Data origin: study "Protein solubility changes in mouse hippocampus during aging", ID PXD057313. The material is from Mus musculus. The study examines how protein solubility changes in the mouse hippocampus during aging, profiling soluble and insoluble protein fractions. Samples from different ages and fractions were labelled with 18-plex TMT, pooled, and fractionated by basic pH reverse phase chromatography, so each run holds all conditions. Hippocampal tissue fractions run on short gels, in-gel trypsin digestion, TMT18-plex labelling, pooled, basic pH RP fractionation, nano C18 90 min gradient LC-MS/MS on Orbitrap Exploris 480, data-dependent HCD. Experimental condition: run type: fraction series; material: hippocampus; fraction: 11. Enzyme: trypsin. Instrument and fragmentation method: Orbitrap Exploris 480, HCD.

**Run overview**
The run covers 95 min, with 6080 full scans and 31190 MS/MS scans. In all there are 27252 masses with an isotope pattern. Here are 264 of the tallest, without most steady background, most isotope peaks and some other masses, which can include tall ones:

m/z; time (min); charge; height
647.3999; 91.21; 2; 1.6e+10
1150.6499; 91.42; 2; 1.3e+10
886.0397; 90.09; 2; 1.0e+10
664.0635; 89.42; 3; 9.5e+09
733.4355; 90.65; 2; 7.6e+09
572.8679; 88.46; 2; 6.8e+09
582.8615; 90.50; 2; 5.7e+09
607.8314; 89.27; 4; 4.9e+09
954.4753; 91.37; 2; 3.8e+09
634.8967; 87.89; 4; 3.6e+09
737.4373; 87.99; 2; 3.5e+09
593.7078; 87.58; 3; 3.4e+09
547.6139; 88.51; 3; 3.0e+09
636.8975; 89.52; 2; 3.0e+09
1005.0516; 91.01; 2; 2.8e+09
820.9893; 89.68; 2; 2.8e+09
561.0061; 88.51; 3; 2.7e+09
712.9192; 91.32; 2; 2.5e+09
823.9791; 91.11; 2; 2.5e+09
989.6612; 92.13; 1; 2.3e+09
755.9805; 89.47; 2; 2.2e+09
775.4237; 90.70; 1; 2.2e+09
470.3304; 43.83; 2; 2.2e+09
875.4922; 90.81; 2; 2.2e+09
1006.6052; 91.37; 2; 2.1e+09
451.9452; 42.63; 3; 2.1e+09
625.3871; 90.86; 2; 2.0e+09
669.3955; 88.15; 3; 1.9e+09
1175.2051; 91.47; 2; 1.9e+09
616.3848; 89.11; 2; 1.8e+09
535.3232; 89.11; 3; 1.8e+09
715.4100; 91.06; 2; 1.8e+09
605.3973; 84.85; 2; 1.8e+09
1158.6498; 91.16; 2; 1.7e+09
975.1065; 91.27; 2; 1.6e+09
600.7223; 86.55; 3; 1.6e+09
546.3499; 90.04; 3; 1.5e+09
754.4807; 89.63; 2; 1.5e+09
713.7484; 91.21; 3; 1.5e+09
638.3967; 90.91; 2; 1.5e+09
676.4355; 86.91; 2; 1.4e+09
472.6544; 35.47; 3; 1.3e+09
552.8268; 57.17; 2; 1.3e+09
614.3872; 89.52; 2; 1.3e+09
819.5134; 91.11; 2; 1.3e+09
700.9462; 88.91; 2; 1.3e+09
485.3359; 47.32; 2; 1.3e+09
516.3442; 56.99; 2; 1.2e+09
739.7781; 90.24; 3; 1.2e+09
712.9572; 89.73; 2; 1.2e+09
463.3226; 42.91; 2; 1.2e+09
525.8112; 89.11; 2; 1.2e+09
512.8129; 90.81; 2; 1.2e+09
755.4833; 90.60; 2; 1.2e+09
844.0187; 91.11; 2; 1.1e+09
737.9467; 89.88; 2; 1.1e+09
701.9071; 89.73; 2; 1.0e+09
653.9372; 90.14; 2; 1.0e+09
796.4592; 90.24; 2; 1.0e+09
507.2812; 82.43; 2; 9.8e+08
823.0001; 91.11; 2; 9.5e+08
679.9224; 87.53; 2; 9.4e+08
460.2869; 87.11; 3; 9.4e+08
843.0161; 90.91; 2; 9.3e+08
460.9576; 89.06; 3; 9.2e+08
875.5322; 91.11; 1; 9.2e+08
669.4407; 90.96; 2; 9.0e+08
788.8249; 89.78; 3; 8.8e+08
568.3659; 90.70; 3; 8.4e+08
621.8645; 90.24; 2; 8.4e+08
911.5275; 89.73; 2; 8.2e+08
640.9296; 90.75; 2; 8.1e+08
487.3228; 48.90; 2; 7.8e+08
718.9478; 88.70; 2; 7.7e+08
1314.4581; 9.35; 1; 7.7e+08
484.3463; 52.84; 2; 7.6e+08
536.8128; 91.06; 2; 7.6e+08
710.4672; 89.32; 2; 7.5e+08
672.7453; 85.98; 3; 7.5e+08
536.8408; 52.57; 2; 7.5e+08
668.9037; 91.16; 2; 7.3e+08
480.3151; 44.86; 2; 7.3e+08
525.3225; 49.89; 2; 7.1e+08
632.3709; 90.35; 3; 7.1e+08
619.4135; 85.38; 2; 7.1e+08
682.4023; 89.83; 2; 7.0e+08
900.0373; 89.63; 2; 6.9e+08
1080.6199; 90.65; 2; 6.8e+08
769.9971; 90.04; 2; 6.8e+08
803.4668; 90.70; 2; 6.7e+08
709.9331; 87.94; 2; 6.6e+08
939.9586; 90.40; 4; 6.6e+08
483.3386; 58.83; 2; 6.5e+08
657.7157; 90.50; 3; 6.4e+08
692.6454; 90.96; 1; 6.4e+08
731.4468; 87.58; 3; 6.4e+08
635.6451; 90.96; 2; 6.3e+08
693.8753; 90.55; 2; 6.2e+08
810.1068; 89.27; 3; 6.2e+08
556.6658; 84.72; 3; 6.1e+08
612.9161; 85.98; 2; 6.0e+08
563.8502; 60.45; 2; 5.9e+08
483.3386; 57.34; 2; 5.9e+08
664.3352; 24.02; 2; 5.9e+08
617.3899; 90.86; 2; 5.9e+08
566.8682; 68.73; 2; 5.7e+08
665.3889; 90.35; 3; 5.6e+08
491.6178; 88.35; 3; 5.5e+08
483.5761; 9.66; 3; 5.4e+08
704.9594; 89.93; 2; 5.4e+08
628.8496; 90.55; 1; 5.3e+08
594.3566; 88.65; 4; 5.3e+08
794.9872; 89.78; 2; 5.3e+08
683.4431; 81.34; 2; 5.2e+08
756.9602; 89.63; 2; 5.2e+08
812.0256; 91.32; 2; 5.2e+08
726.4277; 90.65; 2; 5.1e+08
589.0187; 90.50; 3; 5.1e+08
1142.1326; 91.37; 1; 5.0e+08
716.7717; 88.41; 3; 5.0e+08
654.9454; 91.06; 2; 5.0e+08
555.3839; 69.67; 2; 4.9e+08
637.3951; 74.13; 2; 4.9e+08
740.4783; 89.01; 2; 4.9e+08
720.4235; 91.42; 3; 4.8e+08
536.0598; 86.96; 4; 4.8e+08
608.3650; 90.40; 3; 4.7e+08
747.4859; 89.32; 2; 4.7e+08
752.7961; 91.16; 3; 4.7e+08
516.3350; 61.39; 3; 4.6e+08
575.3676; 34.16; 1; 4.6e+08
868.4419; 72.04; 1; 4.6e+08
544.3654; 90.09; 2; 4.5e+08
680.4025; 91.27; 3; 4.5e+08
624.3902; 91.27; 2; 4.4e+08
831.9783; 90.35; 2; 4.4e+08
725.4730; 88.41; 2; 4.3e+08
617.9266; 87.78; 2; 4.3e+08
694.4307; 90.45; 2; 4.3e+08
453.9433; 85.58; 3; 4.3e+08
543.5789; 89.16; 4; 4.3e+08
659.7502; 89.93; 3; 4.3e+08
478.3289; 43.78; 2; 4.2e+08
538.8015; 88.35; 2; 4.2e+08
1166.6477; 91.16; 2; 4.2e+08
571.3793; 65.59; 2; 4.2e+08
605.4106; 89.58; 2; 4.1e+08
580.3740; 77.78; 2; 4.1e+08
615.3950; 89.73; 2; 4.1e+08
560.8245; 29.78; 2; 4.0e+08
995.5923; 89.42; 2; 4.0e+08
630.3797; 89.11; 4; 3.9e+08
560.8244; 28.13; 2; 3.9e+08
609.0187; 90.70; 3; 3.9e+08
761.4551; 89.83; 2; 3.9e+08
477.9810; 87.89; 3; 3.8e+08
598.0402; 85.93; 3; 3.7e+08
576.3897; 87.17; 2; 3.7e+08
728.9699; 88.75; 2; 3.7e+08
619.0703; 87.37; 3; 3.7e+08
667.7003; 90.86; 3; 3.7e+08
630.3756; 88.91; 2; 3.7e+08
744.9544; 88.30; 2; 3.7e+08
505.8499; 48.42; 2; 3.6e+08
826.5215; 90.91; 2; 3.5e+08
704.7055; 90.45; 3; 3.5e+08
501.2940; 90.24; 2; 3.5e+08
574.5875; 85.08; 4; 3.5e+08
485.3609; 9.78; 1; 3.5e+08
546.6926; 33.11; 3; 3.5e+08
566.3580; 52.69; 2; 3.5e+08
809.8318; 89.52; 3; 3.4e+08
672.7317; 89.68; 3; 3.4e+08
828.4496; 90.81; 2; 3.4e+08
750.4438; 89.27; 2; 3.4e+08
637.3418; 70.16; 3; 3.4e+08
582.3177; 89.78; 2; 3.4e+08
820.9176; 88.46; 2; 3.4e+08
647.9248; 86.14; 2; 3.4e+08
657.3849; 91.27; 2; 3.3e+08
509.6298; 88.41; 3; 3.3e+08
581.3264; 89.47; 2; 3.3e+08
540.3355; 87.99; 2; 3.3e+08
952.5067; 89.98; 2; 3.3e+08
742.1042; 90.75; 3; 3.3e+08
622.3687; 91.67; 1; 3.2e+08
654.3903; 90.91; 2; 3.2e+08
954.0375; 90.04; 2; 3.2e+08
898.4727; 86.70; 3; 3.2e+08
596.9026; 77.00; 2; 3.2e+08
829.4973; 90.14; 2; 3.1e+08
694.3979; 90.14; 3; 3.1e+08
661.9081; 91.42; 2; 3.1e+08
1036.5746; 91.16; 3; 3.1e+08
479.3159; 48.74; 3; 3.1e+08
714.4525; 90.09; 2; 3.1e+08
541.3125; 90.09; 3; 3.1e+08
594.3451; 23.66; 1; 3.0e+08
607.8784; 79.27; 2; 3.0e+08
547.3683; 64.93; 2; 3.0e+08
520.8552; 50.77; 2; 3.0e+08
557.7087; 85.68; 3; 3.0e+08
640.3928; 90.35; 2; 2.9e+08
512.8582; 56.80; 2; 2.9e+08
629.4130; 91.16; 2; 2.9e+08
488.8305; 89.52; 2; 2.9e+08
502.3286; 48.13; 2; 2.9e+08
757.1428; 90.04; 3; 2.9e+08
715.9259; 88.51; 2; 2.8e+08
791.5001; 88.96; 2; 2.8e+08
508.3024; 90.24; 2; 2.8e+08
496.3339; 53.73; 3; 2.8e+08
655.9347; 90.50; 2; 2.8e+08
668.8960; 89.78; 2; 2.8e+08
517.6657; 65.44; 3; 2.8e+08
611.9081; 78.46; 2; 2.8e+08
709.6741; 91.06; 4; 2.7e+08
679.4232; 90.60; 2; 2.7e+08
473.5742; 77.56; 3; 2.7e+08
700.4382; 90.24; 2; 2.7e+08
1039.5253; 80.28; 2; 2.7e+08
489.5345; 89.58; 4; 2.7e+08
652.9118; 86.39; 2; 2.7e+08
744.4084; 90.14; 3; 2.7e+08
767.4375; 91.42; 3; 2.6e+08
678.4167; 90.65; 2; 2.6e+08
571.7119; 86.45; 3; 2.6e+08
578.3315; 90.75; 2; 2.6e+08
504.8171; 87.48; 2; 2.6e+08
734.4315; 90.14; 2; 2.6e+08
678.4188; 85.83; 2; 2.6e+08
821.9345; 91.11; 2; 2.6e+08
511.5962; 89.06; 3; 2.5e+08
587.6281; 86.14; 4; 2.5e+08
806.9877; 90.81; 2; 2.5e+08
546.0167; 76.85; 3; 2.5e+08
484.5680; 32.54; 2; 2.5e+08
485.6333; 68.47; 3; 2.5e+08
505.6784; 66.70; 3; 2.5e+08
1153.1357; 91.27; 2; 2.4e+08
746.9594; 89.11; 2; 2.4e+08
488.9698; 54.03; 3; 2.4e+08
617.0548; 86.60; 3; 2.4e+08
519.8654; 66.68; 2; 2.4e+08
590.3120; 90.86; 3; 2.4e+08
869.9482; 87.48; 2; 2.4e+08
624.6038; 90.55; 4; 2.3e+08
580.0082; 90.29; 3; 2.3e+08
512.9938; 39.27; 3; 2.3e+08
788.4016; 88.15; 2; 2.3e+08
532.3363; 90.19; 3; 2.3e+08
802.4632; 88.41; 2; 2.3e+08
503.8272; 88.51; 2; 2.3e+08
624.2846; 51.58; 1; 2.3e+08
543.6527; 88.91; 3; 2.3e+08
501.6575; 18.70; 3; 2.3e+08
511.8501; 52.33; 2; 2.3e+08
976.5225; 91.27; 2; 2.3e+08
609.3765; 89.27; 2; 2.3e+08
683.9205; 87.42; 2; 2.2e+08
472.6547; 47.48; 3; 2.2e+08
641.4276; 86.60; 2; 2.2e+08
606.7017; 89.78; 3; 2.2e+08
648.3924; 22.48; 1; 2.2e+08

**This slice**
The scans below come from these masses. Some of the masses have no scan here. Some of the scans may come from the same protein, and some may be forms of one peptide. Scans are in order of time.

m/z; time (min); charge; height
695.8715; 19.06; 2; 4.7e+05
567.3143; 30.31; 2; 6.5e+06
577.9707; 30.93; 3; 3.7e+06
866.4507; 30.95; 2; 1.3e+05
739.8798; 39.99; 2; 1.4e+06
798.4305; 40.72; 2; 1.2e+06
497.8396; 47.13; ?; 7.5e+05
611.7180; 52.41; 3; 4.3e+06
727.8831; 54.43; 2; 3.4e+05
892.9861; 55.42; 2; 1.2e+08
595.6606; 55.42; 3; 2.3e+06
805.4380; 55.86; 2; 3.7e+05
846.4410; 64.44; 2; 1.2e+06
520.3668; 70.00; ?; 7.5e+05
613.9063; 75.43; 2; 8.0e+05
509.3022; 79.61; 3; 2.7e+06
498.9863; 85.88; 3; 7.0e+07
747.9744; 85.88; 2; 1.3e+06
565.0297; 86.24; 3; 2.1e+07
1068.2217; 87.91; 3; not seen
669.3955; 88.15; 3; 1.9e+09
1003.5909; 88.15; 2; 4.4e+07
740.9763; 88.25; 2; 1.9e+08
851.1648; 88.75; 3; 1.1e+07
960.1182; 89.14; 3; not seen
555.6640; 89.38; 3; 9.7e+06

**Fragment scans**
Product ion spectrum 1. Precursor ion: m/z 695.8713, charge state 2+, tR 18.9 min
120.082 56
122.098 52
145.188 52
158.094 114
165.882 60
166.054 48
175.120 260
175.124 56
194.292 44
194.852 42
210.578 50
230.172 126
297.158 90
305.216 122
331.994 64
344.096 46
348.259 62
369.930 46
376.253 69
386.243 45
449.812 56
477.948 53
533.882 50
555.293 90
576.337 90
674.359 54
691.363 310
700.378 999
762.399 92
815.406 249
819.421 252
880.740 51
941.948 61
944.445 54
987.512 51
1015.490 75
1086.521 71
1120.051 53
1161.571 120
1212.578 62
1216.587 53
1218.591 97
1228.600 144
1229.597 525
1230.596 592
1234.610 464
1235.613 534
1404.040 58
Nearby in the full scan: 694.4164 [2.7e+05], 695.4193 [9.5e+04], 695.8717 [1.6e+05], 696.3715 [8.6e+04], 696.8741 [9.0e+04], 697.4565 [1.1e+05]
Top hit: [TMTpro]-AAEDAGPAQTR [very strong]
Protein: RRM domain-containing protein (Hnrnpll, Q3UXJ3)
Identified fragments: 158.094 -> y1-NH3 | 175.120 -> y1 | 297.158 -> internal-PAQ | 305.216 -> cleaved tag | 348.259 -> a1 | 376.253 -> b1 | 555.293 -> y5-NH3 | 576.337 -> b3 | 691.363 -> b4 | 700.378 -> y7 | 762.399 -> b5 | 815.406 -> y8 | 819.421 -> b6 | 944.445 -> y9 | 987.512 -> b8 | 1015.490 -> y10

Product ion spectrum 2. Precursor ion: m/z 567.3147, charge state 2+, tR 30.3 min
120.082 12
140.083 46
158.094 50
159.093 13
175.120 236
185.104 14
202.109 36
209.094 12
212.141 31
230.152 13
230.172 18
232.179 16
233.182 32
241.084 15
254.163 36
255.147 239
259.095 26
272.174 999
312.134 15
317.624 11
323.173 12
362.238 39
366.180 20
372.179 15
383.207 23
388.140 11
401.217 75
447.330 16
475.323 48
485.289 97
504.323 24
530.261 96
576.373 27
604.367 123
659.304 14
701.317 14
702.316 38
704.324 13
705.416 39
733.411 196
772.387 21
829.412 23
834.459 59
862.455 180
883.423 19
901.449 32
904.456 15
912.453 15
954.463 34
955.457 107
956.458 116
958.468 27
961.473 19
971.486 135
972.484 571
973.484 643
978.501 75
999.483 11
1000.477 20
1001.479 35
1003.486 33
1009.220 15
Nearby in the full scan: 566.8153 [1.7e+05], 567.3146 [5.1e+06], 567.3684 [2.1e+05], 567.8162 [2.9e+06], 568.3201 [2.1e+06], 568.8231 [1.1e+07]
Top hit: [TMTpro]-GLEEEPR [very strong]
Protein: Pleckstrin homology domain containing, family A member 5 (Plekha5, E9Q6H8)
Identified fragments: 158.094 -> y1-NH3 | 175.120 -> y1 | 241.084 -> internal-EE-H2O | 254.163 -> y2-H2O | 255.147 -> y2-NH3 | 259.095 -> internal-EE | 272.174 -> y2 | 362.238 -> b1 | 372.179 -> internal-LEE | 383.207 -> y3-H2O | 388.140 -> internal-EEE | 401.217 -> y3 | 447.330 -> a2 | 475.323 -> b2 | 530.261 -> y4 | 576.373 -> a3 | 604.367 -> b3 | 659.304 -> y5 | 705.416 -> a4 | 733.411 -> b4 | 772.387 -> y6 | 834.459 -> a5 | 862.455 -> b5

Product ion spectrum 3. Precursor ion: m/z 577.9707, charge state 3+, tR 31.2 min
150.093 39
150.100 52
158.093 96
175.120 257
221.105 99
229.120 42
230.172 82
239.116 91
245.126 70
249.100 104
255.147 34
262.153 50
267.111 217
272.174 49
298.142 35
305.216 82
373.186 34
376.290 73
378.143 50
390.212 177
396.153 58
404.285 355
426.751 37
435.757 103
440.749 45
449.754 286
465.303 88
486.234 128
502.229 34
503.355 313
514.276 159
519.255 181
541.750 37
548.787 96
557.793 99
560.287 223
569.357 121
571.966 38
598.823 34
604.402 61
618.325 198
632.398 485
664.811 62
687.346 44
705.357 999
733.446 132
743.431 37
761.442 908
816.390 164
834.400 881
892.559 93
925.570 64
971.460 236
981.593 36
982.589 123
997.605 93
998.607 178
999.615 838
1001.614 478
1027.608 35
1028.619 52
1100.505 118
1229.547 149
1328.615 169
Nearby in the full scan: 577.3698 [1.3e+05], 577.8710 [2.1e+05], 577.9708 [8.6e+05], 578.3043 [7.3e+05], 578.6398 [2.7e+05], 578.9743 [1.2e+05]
Top hit: [TMTpro]-VVEEHESVEQSR [very strong]
Protein: Ubiquitin carboxyl-terminal hydrolase 32 (Usp32, F8VPZ3)
Identified fragments: 158.093 -> y1-NH3 | 175.120 -> y1 | 229.120 -> internal-VE | 239.116 -> internal-EH-CO | 245.126 -> y2-NH3 | 249.100 -> internal-EH-H2O | 262.153 -> y2 | 267.111 -> internal-EH | 305.216 -> cleaved tag | 373.186 -> y3-NH3 | 376.290 -> a1 | 378.143 -> internal-EEH-H2O | 390.212 -> y3 | 396.153 -> internal-EEH | 404.285 -> b1 | 440.749 -> b5-H2O++ | 449.754 -> b5++ | 486.234 -> y8++ | 502.229 -> y4-NH3 | 503.355 -> b2 | 514.276 -> b6++ | 519.255 -> y4 | 541.750 -> y9-H2O++ | 548.787 -> b7-H2O++ | 557.793 -> b7++ | 571.966 -> parent-H2O+++ | 604.402 -> a3 | 618.325 -> y5 | 632.398 -> b3 | 664.811 -> y11++ | 687.346 -> y6-H2O | 705.357 -> y6 | 733.446 -> a4 | 743.431 -> b4-H2O | 761.442 -> b4 | 816.390 -> y7-H2O | 834.400 -> y7 | 971.460 -> y8 | 1100.505 -> y9 | 1229.547 -> y10 | 1328.615 -> y11

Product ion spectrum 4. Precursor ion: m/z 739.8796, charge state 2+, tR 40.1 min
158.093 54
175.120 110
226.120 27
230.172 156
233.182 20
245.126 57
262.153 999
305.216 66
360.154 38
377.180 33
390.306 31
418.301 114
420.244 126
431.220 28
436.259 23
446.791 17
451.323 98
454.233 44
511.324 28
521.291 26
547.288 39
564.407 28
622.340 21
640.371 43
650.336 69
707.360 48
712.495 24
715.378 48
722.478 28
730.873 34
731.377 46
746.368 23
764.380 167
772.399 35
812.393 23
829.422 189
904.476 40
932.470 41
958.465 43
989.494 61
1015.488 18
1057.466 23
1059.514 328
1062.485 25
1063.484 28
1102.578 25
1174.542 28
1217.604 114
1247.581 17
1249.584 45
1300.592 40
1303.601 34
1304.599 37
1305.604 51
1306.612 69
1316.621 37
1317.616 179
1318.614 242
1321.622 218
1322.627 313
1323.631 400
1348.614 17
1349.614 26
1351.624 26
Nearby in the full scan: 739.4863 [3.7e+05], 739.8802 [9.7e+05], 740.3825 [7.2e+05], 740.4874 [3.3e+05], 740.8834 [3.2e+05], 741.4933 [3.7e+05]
Top hit: [TMTpro]-DTEGGPAGLDSR [very strong]
Protein: Protein phosphatase 1B (Ppm1b, Q99NF7)
Identified fragments: 158.093 -> y1-NH3 | 175.120 -> y1 | 226.120 -> internal-GPA | 245.126 -> y2-NH3 | 262.153 -> y2 | 305.216 -> cleaved tag | 360.154 -> y3-NH3 | 377.180 -> y3 | 420.244 -> b1 | 454.233 -> internal-PAGLD | 521.291 -> b2 | 547.288 -> y5 | 622.340 -> a3 | 650.336 -> b3 | 707.360 -> b4 | 715.378 -> y7 | 730.873 -> parent-H2O++ | 731.377 -> parent-H2O++ 13C | 746.368 -> b5-H2O | 764.380 -> b5 | 772.399 -> y8 | 812.393 -> y9-NH3 | 829.422 -> y9 | 904.476 -> a7 | 932.470 -> b7 | 958.465 -> y10 | 989.494 -> b8 | 1059.514 -> y11 | 1102.578 -> b9 | 1217.604 -> b10

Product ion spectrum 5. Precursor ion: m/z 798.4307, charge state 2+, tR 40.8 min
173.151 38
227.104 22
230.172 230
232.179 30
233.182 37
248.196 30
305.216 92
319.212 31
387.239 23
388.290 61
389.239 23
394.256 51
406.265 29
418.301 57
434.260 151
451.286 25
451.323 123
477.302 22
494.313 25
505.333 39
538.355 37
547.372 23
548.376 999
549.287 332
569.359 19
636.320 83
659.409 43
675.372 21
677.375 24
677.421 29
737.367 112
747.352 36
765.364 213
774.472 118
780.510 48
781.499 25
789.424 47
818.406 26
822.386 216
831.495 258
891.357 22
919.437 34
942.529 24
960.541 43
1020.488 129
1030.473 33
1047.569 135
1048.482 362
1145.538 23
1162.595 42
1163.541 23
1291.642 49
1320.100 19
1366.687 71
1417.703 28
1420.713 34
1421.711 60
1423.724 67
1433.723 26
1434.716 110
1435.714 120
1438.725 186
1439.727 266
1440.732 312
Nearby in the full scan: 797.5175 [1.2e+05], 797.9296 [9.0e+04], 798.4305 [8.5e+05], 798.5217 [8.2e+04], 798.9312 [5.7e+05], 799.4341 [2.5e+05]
Top hit: [TMTpro]-EDSEGPEPK[TMTpro] [very strong]
Protein: ADP-ribose glycohydrolase MACROD2 (Macrod2, Q3UYG8)
Identified fragments: 227.104 -> internal-PE | 305.216 -> cleaved tag | 406.265 -> a1 | 434.260 -> b1 | 451.323 -> y1 | 548.376 -> y2 | 549.287 -> b2 | 636.320 -> b3 | 659.409 -> y3-H2O | 677.421 -> y3 | 737.367 -> a4 | 747.352 -> b4-H2O | 765.364 -> b4 | 774.472 -> y4 | 789.424 -> parent-H2O++ | 822.386 -> b5 | 831.495 -> y5 | 919.437 -> b6 | 942.529 -> y6-H2O | 960.541 -> y6 | 1020.488 -> a7 | 1030.473 -> b7-H2O | 1047.569 -> y7 | 1048.482 -> b7 | 1145.538 -> b8 | 1162.595 -> y8

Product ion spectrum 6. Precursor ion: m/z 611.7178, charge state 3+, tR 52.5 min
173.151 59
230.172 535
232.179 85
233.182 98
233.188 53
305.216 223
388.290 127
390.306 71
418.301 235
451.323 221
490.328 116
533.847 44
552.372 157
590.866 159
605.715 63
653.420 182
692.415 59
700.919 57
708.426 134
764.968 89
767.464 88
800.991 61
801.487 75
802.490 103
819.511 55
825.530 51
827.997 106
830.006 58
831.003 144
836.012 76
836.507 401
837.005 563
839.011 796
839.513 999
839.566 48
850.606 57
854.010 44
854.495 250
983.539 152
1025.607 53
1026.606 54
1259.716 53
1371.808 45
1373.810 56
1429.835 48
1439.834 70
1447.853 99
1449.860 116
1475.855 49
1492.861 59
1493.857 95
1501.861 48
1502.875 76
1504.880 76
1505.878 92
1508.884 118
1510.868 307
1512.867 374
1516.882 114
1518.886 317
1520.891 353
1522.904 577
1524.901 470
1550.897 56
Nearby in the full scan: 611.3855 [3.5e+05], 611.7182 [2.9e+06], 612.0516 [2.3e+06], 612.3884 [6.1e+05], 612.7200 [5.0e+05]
Top hit: [TMTpro]-LK[TMTpro]ESNTTK[TMTpro] [very strong]
Protein: Nucleoprotein TPR (Tpr, F6ZDS4)
Identified fragments: 305.216 -> cleaved tag | 390.306 -> a1 | 418.301 -> b1 | 451.323 -> y1 | 490.328 -> b3++ | 533.847 -> b4++ | 552.372 -> y2 | 590.866 -> b5++ | 605.715 -> parent-H2O+++ | 653.420 -> y3 | 708.426 -> y7++ | 767.464 -> y4 | 850.606 -> b2 | 854.495 -> y5 | 983.539 -> y6

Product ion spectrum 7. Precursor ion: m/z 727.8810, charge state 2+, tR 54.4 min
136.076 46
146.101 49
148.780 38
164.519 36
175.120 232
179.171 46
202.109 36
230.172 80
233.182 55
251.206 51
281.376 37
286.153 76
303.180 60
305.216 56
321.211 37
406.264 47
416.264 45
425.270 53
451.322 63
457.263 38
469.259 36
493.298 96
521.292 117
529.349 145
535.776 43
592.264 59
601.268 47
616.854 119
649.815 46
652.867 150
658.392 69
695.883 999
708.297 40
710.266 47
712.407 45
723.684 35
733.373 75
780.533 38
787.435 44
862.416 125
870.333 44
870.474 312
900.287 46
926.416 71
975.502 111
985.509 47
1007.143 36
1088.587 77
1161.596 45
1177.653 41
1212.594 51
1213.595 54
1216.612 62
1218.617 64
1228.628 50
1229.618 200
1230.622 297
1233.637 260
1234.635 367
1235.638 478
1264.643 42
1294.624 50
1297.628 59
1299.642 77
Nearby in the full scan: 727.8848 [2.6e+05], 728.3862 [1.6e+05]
Top hit: [TMTpro]-TDM[Oxidation]EEIIQR [very strong]
Protein: Polyadenylate-binding protein-interacting protein 1 (Paip1, Q8VE62)
Identified fragments: 175.120 -> y1 | 286.153 -> y2-NH3 | 303.180 -> y2 | 305.216 -> cleaved tag | 406.264 -> b1 | 416.264 -> y3 | 493.298 -> a2 | 521.292 -> b2 | 529.349 -> y4 | 658.392 -> y5 | 695.883 -> parent-CH4SO++ | 733.373 -> b4-CH4SO | 787.435 -> y6 | 862.416 -> b5-CH4SO | 870.474 -> y7-CH4SO | 926.416 -> b5 | 975.502 -> b6-CH4SO | 1088.587 -> b7-CH4SO

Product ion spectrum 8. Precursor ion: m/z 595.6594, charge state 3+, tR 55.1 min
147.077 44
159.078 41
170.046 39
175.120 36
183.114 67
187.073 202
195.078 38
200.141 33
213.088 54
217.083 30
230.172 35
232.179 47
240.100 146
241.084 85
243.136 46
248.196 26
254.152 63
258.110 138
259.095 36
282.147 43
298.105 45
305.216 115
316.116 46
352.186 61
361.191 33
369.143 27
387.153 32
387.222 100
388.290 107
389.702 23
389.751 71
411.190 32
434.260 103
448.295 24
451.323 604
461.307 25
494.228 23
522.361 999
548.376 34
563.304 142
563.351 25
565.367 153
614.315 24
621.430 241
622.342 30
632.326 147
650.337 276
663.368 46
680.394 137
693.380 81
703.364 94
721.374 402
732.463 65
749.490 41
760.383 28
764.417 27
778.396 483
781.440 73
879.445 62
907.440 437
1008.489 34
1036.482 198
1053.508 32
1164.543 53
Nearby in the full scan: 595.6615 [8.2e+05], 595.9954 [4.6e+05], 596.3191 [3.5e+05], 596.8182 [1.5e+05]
Top hit: [TMTpro]-EESAGEEQVAK[TMTpro] [very strong]
Protein: Neurofilament light polypeptide (Nefl, P08551)
Identified fragments: 159.078 -> internal-SA | 187.073 -> internal-GE | 217.083 -> internal-ES | 240.100 -> internal-EQ-H2O | 241.084 -> internal-EE-H2O | 258.110 -> internal-EQ | 259.095 -> internal-EE | 298.105 -> internal-GEE-H2O | 305.216 -> cleaved tag | 316.116 -> internal-GEE | 369.143 -> internal-EEQ-H2O | 387.153 -> internal-EEQ | 434.260 -> b1 | 451.323 -> y1 | 522.361 -> y2 | 563.304 -> b2 | 621.430 -> y3 | 622.342 -> a3 | 632.326 -> b3-H2O | 650.337 -> b3 | 693.380 -> a4 | 703.364 -> b4-H2O | 721.374 -> b4 | 732.463 -> y4-NH3 | 749.490 -> y4 | 760.383 -> b5-H2O | 778.396 -> b5 | 879.445 -> a6 | 907.440 -> b6 | 1008.489 -> a7 | 1036.482 -> b7 | 1164.543 -> b8

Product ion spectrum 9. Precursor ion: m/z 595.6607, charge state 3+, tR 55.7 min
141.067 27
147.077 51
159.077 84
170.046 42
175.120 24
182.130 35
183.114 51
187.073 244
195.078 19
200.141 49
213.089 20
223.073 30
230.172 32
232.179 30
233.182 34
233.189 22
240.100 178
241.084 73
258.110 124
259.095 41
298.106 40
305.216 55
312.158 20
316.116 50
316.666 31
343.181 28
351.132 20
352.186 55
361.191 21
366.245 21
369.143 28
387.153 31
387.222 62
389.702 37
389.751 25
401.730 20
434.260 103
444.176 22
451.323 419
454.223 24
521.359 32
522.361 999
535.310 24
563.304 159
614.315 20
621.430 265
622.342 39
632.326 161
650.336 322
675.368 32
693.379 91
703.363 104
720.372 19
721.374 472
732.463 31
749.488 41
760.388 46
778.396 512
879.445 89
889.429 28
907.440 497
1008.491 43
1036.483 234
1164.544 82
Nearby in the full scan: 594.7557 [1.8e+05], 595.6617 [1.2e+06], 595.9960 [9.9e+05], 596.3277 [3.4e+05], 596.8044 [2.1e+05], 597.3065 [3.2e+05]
Same precursor as scan 8. The peaks in common include that scan's b5, b6, b7, b8, y1, y2, y3 and y4.
Top hit: [TMTpro]-EESAGEEQVAK[TMTpro] [very strong]
Protein: Neurofilament light polypeptide (Nefl, P08551)
Identified fragments: 141.067 -> internal-SA-H2O | 159.077 -> internal-SA | 187.073 -> internal-GE | 240.100 -> internal-EQ-H2O | 241.084 -> internal-EE-H2O | 258.110 -> internal-EQ | 259.095 -> internal-EE | 298.106 -> internal-GEE-H2O | 305.216 -> cleaved tag | 316.116 -> internal-GEE | 369.143 -> internal-EEQ-H2O | 387.153 -> internal-EEQ | 434.260 -> b1 | 444.176 -> internal-GEEQ | 451.323 -> y1 | 522.361 -> y2 | 535.310 -> a2 | 563.304 -> b2 | 621.430 -> y3 | 622.342 -> a3 | 632.326 -> b3-H2O | 650.336 -> b3 | 693.379 -> a4 | 703.363 -> b4-H2O | 721.374 -> b4 | 732.463 -> y4-NH3 | 749.488 -> y4 | 760.388 -> b5-H2O | 778.396 -> b5 | 879.445 -> a6 | 889.429 -> b6-H2O | 907.440 -> b6 | 1008.491 -> a7 | 1036.483 -> b7 | 1164.544 -> b8

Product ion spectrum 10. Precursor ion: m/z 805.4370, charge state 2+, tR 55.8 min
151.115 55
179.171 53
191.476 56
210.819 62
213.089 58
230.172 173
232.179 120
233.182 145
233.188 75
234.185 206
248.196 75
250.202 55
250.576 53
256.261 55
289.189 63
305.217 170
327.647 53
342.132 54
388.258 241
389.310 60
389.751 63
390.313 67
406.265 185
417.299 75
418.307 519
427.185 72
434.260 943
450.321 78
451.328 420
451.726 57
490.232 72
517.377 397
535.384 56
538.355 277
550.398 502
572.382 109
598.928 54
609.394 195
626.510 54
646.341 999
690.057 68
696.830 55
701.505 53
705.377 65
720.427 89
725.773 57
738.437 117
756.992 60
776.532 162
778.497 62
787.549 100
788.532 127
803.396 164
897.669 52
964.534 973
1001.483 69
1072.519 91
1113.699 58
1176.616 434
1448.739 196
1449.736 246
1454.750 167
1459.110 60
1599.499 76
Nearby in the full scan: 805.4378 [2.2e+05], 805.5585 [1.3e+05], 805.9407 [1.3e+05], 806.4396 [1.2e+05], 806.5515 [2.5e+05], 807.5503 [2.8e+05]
Top hit: [TMTpro]-EPDPEEASK[TMTpro] [strong]
Protein: Zinc finger with KRAB and SCAN domains 16 (Zkscan16, A2ALW2)
Identified fragments: 213.089 -> internal-PD | 305.217 -> cleaved tag | 342.132 -> internal-DPE | 406.265 -> a1 | 427.185 -> internal-PEEA | 434.260 -> b1 | 538.355 -> y2 | 609.394 -> y3 | 646.341 -> b3 | 720.427 -> y4-H2O | 738.437 -> y4 | 964.534 -> y6 | 1001.483 -> b6 | 1072.519 -> b7 | 1176.616 -> y8

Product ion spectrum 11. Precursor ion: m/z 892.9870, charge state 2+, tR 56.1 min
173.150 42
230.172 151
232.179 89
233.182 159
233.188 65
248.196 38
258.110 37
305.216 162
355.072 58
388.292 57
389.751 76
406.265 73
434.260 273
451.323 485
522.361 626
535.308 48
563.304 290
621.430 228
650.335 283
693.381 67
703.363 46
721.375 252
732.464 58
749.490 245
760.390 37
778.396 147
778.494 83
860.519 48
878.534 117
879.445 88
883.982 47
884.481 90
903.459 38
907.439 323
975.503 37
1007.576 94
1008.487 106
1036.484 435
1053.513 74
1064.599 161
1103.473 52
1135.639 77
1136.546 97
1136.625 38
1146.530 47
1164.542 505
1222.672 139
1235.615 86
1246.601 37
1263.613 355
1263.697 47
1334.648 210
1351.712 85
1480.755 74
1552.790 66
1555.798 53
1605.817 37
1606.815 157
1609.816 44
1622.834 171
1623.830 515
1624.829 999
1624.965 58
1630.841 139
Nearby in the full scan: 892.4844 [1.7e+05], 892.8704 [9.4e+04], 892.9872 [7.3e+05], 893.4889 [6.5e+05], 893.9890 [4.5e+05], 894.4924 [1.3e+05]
The same neutral mass as scan 9, at another charge and at about the same time. The peaks in common include scan 9's b5, b6, b7, b8, y1, y2, y3 and y4.
Top hit: [TMTpro]-EESAGEEQVAK[TMTpro] [very strong]
Protein: Neurofilament light polypeptide (Nefl, P08551)
Identified fragments: 258.110 -> internal-EQ | 305.216 -> cleaved tag | 406.265 -> a1 | 434.260 -> b1 | 451.323 -> y1 | 522.361 -> y2 | 535.308 -> a2 | 563.304 -> b2 | 621.430 -> y3 | 650.335 -> b3 | 693.381 -> a4 | 703.363 -> b4-H2O | 721.375 -> b4 | 732.464 -> y4-NH3 | 749.490 -> y4 | 760.390 -> b5-H2O | 778.396 -> b5 | 860.519 -> y5-H2O | 878.534 -> y5 | 879.445 -> a6 | 883.982 -> parent-H2O++ | 884.481 -> parent-NH3++ | 907.439 -> b6 | 1007.576 -> y6 | 1008.487 -> a7 | 1036.484 -> b7 | 1064.599 -> y7 | 1135.639 -> y8 | 1136.546 -> a8 | 1146.530 -> b8-H2O | 1164.542 -> b8 | 1222.672 -> y9 | 1235.615 -> a9 | 1263.613 -> b9 | 1334.648 -> b10 | 1351.712 -> y10

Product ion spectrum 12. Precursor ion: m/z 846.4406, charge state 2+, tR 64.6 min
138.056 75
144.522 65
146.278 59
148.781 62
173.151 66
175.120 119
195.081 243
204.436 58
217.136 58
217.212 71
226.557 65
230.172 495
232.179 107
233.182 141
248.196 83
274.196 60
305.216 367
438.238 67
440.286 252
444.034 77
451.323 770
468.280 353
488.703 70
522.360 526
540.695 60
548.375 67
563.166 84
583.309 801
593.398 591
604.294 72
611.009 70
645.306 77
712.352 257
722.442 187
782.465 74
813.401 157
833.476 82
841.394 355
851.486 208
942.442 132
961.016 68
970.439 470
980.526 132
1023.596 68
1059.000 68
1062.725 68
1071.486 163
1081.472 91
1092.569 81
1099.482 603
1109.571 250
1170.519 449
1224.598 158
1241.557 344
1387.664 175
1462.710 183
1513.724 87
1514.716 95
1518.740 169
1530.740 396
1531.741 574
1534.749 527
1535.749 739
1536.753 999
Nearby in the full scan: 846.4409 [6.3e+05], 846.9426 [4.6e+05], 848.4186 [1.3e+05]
Top hit: [TMTpro]-YDEEEEAAK[TMTpro] [very strong]
Protein: Glycogen [starch] synthase, muscle (Gys1, Q9Z1E4)
Identified fragments: 305.216 -> cleaved tag | 440.286 -> a1 | 451.323 -> y1 | 468.280 -> b1 | 522.360 -> y2 | 583.309 -> b2 | 593.398 -> y3 | 604.294 -> y8-NH3++ | 712.352 -> b3 | 722.442 -> y4 | 813.401 -> a4 | 833.476 -> y5-H2O | 841.394 -> b4 | 851.486 -> y5 | 942.442 -> a5 | 970.439 -> b5 | 980.526 -> y6 | 1071.486 -> a6 | 1081.472 -> b6-H2O | 1099.482 -> b6 | 1109.571 -> y7 | 1170.519 -> b7 | 1224.598 -> y8 | 1241.557 -> b8

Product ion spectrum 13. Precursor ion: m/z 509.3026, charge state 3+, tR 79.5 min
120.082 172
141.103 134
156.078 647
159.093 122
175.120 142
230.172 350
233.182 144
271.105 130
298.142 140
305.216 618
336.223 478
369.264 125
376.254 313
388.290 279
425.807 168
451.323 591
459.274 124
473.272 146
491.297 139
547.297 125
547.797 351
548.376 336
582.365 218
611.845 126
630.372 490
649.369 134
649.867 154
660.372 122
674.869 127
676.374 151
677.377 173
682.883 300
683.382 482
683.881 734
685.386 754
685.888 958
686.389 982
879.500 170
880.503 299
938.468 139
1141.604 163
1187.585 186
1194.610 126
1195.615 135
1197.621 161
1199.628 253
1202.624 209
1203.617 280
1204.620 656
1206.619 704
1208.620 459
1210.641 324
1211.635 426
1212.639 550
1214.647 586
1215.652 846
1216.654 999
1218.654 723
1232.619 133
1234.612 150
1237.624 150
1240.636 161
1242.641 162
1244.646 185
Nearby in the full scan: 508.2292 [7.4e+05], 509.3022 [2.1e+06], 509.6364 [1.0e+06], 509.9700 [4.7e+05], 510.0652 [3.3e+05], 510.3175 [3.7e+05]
Top hit: [TMTpro]-WRPAEMK[TMTpro] [strong]
Protein: Ubiquitin carboxyl-terminal hydrolase 47 (Usp47, Q8BY87)
Identified fragments: 159.093 -> immonium W | 305.216 -> cleaved tag | 451.323 -> y1 | 491.297 -> b1 | 582.365 -> y2 | 630.372 -> b2-NH3 | 879.500 -> y5

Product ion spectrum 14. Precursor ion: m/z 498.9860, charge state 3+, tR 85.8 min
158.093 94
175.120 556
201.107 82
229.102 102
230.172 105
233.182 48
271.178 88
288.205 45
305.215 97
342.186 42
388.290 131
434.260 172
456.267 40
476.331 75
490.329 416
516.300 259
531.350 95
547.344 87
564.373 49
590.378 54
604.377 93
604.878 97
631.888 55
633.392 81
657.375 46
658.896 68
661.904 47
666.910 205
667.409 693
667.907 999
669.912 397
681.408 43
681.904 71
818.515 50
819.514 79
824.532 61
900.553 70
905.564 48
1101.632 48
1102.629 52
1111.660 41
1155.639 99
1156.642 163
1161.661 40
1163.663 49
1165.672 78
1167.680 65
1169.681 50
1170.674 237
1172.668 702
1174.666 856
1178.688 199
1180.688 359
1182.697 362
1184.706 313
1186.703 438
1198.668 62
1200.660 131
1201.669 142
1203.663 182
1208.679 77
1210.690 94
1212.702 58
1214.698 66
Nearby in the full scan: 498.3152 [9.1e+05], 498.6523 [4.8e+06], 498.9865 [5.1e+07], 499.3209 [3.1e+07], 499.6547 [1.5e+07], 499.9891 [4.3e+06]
Top hit: [TMTpro]-ELK[TMTpro]PMLR [strong]
Protein: Choline transporter-like protein 1 (Slc44a1, Q6X893)
Identified fragments: 158.093 -> y1-NH3 | 175.120 -> y1 | 271.178 -> y2-NH3 | 288.205 -> y2 | 305.215 -> cleaved tag | 434.260 -> b1 | 490.329 -> b3++ | 516.300 -> y4 | 531.350 -> y6++ | 547.344 -> b2 | 604.377 -> b5++ | 604.878 -> b5++ 13C

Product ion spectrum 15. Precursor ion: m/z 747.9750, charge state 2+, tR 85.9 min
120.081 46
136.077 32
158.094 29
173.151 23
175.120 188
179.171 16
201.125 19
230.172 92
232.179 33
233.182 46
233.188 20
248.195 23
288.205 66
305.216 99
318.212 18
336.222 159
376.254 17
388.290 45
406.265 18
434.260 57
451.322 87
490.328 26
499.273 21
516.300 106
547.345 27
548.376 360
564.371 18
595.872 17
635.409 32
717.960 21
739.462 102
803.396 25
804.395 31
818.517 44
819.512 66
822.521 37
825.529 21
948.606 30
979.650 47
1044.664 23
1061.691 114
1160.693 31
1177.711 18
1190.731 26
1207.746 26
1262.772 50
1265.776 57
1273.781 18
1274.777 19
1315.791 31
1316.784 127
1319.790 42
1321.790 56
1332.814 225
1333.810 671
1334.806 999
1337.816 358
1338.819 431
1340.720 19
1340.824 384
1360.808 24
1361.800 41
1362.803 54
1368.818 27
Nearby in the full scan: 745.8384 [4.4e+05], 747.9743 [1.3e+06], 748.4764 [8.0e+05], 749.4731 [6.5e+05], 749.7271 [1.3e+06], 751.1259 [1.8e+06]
Same neutral mass as scan 14, at another charge and at about the same time. The peaks in common include scan 14's b1, b2, y1, y2 and y4.
Top hit: [TMTpro]-ELK[TMTpro]PMLR [strong]
Protein: Choline transporter-like protein 1 (Slc44a1, Q6X893)
Identified fragments: 158.094 -> y1-NH3 | 175.120 -> y1 | 288.205 -> y2 | 305.216 -> cleaved tag | 406.265 -> a1 | 434.260 -> b1 | 499.273 -> y4-NH3 | 516.300 -> y4 | 547.345 -> b2 | 739.462 -> parent-NH3++ | 948.606 -> y5 | 979.650 -> b3 | 1044.664 -> y6-NH3 | 1061.691 -> y6 | 1207.746 -> b5

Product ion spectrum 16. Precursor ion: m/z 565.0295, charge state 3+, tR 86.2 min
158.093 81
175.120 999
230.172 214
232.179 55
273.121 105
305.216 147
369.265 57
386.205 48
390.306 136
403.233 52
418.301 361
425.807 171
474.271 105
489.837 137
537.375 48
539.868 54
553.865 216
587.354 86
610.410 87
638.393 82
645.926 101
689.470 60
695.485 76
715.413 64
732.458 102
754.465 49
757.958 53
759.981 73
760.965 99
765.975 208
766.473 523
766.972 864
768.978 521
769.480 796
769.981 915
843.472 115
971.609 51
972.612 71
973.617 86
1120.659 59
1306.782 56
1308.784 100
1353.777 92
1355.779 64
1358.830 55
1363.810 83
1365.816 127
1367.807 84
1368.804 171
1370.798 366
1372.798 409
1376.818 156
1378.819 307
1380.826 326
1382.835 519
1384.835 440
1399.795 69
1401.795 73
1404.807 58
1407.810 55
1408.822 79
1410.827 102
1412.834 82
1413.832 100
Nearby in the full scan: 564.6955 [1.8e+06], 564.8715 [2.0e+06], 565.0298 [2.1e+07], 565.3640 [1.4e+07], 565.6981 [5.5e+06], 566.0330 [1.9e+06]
Top hit: [TMTpro]-IK[TMTpro]QQIALDR [very strong]
Protein: UBX domain-containing protein 4 (Ubxn4, Q8VCH8)
Identified fragments: 158.093 -> y1-NH3 | 175.120 -> y1 | 273.121 -> y2-NH3 | 305.216 -> cleaved tag | 386.205 -> y3-NH3 | 390.306 -> a1 | 403.233 -> y3 | 418.301 -> b1 | 425.807 -> b2++ | 474.271 -> y4 | 489.837 -> b3++ | 553.865 -> b4++ | 587.354 -> y5 | 610.410 -> b5++ | 638.393 -> y8++ | 645.926 -> b6++ | 715.413 -> y6 | 759.981 -> b8++ | 843.472 -> y7

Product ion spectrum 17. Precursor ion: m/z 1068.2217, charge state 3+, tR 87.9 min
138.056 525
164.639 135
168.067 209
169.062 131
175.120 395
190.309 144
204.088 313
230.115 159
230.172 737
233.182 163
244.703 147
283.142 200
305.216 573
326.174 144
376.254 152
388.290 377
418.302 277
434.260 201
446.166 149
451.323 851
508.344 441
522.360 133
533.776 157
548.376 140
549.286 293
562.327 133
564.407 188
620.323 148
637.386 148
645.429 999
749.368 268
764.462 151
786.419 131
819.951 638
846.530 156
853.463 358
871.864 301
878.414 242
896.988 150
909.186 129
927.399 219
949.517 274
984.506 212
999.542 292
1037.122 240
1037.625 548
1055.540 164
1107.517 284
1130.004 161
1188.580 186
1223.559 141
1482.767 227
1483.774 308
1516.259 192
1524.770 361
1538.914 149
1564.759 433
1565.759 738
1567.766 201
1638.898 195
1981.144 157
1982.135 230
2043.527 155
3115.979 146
Top hit: [TMTpro]-EDAEEQTVK[TMTpro]PGPEEAMSEEGK[TMTpro] [very strong]
Protein: Microtubule-associated protein 1A (Map1a, Q9QYR6)
Identified fragments: 305.216 -> cleaved tag | 434.260 -> b1 | 451.323 -> y1 | 508.344 -> y2 | 549.286 -> b2 | 620.323 -> b3 | 637.386 -> y3 | 749.368 -> b4 | 819.951 -> b9++ | 853.463 -> y5 | 878.414 -> b5 | 896.988 -> b11++ | 984.506 -> y6 | 1055.540 -> y7 | 1107.517 -> b7 | 1188.580 -> b8-H2O | 1564.759 -> y12 | 1565.759 -> y12 13C | 1638.898 -> b9

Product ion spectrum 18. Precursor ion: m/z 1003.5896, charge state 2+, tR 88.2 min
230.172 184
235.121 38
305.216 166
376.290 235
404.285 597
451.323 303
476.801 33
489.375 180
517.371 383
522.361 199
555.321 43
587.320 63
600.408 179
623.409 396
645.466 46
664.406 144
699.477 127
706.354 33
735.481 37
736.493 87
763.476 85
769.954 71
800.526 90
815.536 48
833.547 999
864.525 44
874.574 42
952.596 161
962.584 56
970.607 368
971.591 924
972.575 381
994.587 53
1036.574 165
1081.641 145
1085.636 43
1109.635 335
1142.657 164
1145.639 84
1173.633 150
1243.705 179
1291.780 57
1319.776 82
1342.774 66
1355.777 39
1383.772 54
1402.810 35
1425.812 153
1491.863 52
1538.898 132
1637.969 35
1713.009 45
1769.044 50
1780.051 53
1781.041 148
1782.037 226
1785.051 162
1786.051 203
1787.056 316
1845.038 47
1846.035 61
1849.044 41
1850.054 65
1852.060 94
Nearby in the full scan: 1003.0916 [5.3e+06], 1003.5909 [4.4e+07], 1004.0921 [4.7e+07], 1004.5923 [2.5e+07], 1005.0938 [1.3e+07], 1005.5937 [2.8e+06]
Top hit: [TMTpro]-VIM[Oxidation]VTGDHPITAK[TMTpro] [very strong]
Protein: Sodium/potassium-transporting ATPase subunit alpha-1 (Atp1a1, Q8VDN2) (or a close relative)
Identified fragments: 235.121 -> internal-HP | 305.216 -> cleaved tag | 376.290 -> a1 | 404.285 -> b1 | 451.323 -> y1 | 476.801 -> y6-H2O++ | 489.375 -> a2 | 517.371 -> b2 | 522.361 -> y2 | 587.320 -> b8++ | 600.408 -> b3-CH4SO | 623.409 -> y3 | 664.406 -> b3 | 699.477 -> b4-CH4SO | 735.481 -> a4 | 736.493 -> y4 | 763.476 -> b4 | 800.526 -> b5-CH4SO | 815.536 -> y5-H2O | 833.547 -> y5 | 864.525 -> b5 | 952.596 -> y6-H2O | 970.607 -> y6 | 971.591 -> parent-CH4SO++ | 972.575 -> b7-CH4SO | 994.587 -> parent-H2O++ | 1036.574 -> b7 | 1085.636 -> y7 | 1109.635 -> b8-CH4SO | 1142.657 -> y8 | 1145.639 -> a8 | 1173.633 -> b8 | 1243.705 -> y9 | 1319.776 -> b10-CH4SO | 1342.774 -> y10 | 1355.777 -> a10 | 1383.772 -> b10 | 1425.812 -> y11-CH4SO | 1491.863 -> b12-CH4SO | 1538.898 -> y12-CH4SO

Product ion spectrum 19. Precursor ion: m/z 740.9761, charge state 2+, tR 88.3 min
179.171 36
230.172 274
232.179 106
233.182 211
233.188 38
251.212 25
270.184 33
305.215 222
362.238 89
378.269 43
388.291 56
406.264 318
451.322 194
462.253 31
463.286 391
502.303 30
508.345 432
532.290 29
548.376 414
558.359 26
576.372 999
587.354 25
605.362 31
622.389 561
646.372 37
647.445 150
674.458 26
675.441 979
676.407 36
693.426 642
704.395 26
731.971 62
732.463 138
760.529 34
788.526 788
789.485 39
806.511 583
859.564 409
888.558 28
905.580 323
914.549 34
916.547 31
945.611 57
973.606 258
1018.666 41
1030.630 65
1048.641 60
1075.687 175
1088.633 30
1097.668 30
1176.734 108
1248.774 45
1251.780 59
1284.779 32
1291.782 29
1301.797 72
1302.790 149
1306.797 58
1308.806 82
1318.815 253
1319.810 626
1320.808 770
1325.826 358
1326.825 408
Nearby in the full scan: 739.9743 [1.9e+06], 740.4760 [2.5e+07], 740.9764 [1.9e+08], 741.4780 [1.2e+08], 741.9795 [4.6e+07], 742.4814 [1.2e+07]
Top hit: [TMTpro]-TGIVLANGK[TMTpro] [very strong]
Protein: Microtubule-associated protein 1A (Map1a, Q9QYR6)
Identified fragments: 270.184 -> internal-GIV | 305.215 -> cleaved tag | 378.269 -> a1 | 406.264 -> b1 | 451.322 -> y1 | 463.286 -> b2 | 508.345 -> y2 | 548.376 -> a3 | 558.359 -> b3-H2O | 576.372 -> b3 | 605.362 -> y3-NH3 | 622.389 -> y3 | 647.445 -> a4 | 675.441 -> b4 | 693.426 -> y4 | 731.971 -> parent-H2O++ | 732.463 -> parent-NH3++ | 760.529 -> a5 | 788.526 -> b5 | 789.485 -> y5-NH3 | 806.511 -> y5 | 859.564 -> b6 | 888.558 -> y6-NH3 | 905.580 -> y6 | 945.611 -> a7 | 973.606 -> b7 | 1018.666 -> y7 | 1030.630 -> b8 | 1075.687 -> y8

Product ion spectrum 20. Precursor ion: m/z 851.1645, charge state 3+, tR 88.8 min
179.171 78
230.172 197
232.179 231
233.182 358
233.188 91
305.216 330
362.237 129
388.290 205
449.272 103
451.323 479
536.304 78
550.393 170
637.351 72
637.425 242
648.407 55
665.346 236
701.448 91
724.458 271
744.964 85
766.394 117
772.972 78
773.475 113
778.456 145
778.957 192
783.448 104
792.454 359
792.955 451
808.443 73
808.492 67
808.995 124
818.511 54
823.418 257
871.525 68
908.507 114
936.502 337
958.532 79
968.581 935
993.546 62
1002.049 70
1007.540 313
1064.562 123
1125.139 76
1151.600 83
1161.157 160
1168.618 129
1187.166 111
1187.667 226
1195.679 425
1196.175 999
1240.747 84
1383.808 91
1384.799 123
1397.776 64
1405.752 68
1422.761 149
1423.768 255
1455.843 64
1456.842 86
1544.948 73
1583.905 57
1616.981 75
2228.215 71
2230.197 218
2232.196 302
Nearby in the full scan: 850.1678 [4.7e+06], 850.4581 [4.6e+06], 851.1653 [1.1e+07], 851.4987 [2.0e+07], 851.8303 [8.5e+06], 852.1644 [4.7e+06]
Top hit: [TMTpro]-GSSETGLAGSK[TMTpro]PFSSVK[TMTpro] [very strong]
Protein: Pleckstrin homology domain containing, family A member 5 (Plekha5, E9Q6H8)
Identified fragments: 305.216 -> cleaved tag | 362.237 -> b1 | 449.272 -> b2 | 451.323 -> y1 | 536.304 -> b3 | 550.393 -> y2 | 637.351 -> a4 | 637.425 -> y3 | 648.407 -> internal-AGSK[TMTpro] | 665.346 -> b4 | 724.458 -> y4 | 766.394 -> b5 | 772.972 -> y9++ | 773.475 -> y9++ 13C | 783.448 -> b11-H2O++ | 792.454 -> b11++ | 792.955 -> b11++ 13C | 808.492 -> y10++ | 808.995 -> y10++ 13C | 823.418 -> b6 | 871.525 -> y5 | 908.507 -> a7 | 936.502 -> b7 | 968.581 -> y6 | 1007.540 -> b8 | 1064.562 -> b9 | 1151.600 -> b10 | 1544.948 -> y9 | 1583.905 -> b11

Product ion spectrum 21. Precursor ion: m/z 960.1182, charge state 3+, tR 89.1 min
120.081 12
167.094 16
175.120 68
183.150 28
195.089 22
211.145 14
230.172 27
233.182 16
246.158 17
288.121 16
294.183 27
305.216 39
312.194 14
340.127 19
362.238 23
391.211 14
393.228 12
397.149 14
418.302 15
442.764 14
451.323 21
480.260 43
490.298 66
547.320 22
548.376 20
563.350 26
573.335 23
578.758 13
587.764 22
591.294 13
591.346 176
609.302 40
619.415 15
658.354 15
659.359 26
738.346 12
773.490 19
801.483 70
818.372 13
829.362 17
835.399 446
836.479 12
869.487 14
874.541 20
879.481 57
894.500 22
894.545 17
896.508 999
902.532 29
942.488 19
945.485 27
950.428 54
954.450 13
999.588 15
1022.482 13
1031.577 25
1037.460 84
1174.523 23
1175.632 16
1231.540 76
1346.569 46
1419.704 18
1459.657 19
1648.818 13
Top hit: [TMTpro]-GQTPLTEGSEDLDGHSDPEESFAR [very strong]
Protein: Reticulophagy regulator 3 (Retreg3, Q9CQV4)
Identified fragments: 120.081 -> immonium F | 167.094 -> internal-GH-CO | 175.120 -> y1 | 183.150 -> internal-PL-CO | 195.089 -> internal-GH | 211.145 -> internal-PL | 246.158 -> y2 | 288.121 -> internal-TEG | 294.183 -> internal-TPL-H2O | 305.216 -> cleaved tag | 312.194 -> internal-TPL | 340.127 -> internal-HSD | 362.238 -> b1 | 393.228 -> y3 | 397.149 -> internal-DGHS | 480.260 -> y4 | 490.298 -> b2 | 563.350 -> a3 | 573.335 -> b3-H2O | 578.758 -> y10-H2O++ | 587.764 -> y10++ | 591.294 -> y5-H2O | 591.346 -> b3 | 609.302 -> y5 | 738.346 -> y6 | 773.490 -> a5 | 801.483 -> b5 | 818.372 -> y7-NH3 | 835.399 -> y7 | 874.541 -> a6 | 902.532 -> b6 | 950.428 -> y8 | 954.450 -> parent-NH3+++ | 1022.482 -> b17++ | 1031.577 -> b7 | 1037.460 -> y9 | 1174.523 -> y10 | 1175.632 -> b9 | 1231.540 -> y11 | 1346.569 -> y12 | 1419.704 -> b11 | 1459.657 -> y13

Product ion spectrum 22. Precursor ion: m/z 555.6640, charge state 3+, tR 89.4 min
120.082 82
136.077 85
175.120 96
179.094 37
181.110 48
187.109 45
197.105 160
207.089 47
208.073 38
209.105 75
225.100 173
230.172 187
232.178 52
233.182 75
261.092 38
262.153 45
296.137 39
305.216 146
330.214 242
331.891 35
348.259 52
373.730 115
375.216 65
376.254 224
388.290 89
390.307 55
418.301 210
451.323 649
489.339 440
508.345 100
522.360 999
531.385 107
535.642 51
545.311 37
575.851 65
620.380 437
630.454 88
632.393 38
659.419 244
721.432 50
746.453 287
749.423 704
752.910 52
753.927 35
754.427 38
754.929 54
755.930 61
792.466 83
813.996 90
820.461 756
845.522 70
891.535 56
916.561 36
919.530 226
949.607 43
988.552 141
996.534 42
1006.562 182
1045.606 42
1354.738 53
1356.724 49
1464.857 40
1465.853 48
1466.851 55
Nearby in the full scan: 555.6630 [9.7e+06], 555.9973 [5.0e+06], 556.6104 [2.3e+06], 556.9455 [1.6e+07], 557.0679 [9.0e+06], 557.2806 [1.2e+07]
Top hit: [TMTpro]-ALMEAVSHAK[TMTpro] [very strong]
Protein: Brefeldin A-inhibited guanine nucleotide-exchange protein 2 (Arfgef2, A2A5R2)
Identified fragments: 181.110 -> internal-HA-CO | 187.109 -> internal-VS | 197.105 -> internal-SH-CO | 207.089 -> internal-SH-H2O | 209.105 -> internal-HA | 225.100 -> internal-SH | 261.092 -> internal-ME | 296.137 -> internal-SHA | 305.216 -> cleaved tag | 330.214 -> y3++ | 348.259 -> a1 | 373.730 -> y4++ | 376.254 -> b1 | 451.323 -> y1 | 489.339 -> b2 | 522.360 -> y2 | 620.380 -> b3 | 659.419 -> y3 | 721.432 -> a4 | 746.453 -> y4 | 749.423 -> b4 | 792.466 -> a5 | 820.461 -> b5 | 845.522 -> y5 | 891.535 -> a6 | 916.561 -> y6 | 919.530 -> b6 | 988.552 -> b7-H2O | 1006.562 -> b7 | 1045.606 -> y7

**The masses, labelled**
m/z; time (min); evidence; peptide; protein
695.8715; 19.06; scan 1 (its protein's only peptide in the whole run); [TMTpro]-AAEDAGPAQTR; Hnrnpll (rests on one peptide)
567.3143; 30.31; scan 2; [TMTpro]-GLEEEPR; Plekha5
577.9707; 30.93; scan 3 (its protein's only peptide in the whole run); [TMTpro]-VVEEHESVEQSR; Usp32 (rests on one peptide)
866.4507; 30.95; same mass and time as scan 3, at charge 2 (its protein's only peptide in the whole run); [TMTpro]-VVEEHESVEQSR; Usp32 (rests on one peptide)
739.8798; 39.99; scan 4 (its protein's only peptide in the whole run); [TMTpro]-DTEGGPAGLDSR; Ppm1b (rests on one peptide)
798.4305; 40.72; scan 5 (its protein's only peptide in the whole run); [TMTpro]-EDSEGPEPK[TMTpro]; Macrod2 (rests on one peptide)
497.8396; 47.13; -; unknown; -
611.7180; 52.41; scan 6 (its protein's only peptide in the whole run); [TMTpro]-LK[TMTpro]ESNTTK[TMTpro]; Tpr (rests on one peptide)
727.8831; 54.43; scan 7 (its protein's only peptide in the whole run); [TMTpro]-TDM[Oxidation]EEIIQR; Paip1 (rests on one peptide)
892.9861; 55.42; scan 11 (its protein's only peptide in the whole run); [TMTpro]-EESAGEEQVAK[TMTpro]; Nefl (rests on one peptide)
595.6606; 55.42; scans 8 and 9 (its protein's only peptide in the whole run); [TMTpro]-EESAGEEQVAK[TMTpro]; Nefl (rests on one peptide)
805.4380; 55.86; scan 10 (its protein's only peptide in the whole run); [TMTpro]-EPDPEEASK[TMTpro]; Zkscan16 (rests on one peptide)
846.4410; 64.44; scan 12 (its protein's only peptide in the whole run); [TMTpro]-YDEEEEAAK[TMTpro]; Gys1 (rests on one peptide)
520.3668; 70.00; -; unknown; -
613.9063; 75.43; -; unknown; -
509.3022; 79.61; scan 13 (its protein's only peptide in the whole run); [TMTpro]-WRPAEMK[TMTpro]; Usp47 (rests on one peptide)
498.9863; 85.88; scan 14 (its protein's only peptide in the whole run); [TMTpro]-ELK[TMTpro]PMLR; Slc44a1 (rests on one peptide)
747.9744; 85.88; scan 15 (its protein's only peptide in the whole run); [TMTpro]-ELK[TMTpro]PMLR; Slc44a1 (rests on one peptide)
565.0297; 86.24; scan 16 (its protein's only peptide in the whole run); [TMTpro]-IK[TMTpro]QQIALDR; Ubxn4 (rests on one peptide)
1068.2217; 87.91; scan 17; [TMTpro]-EDAEEQTVK[TMTpro]PGPEEAMSEEGK[TMTpro]; Map1a
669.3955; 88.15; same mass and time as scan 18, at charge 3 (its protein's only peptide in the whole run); [TMTpro]-VIM[Oxidation]VTGDHPITAK[TMTpro]; Atp1a1 (or a close relative) (rests on one peptide)
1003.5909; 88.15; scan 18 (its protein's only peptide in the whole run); [TMTpro]-VIM[Oxidation]VTGDHPITAK[TMTpro]; Atp1a1 (or a close relative) (rests on one peptide)
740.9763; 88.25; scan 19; [TMTpro]-TGIVLANGK[TMTpro]; Map1a
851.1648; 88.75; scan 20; [TMTpro]-GSSETGLAGSK[TMTpro]PFSSVK[TMTpro]; Plekha5
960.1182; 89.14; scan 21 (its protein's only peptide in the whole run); [TMTpro]-GQTPLTEGSEDLDGHSDPEESFAR; Retreg3 (rests on one peptide)
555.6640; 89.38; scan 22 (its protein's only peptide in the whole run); [TMTpro]-ALMEAVSHAK[TMTpro]; Arfgef2 (rests on one peptide)

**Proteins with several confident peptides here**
- Scans 2 and 20: 2 peptides of Pleckstrin homology domain containing, family A member 5 (Plekha5, E9Q6H8). These scans cover residues 432-438 and 883-899 of its 1269 residues.
- Scans 17 and 19: 2 peptides of Microtubule-associated protein 1A (Map1a, Q9QYR6). These scans cover residues 227-235 and 1036-1056 of its 2776 residues.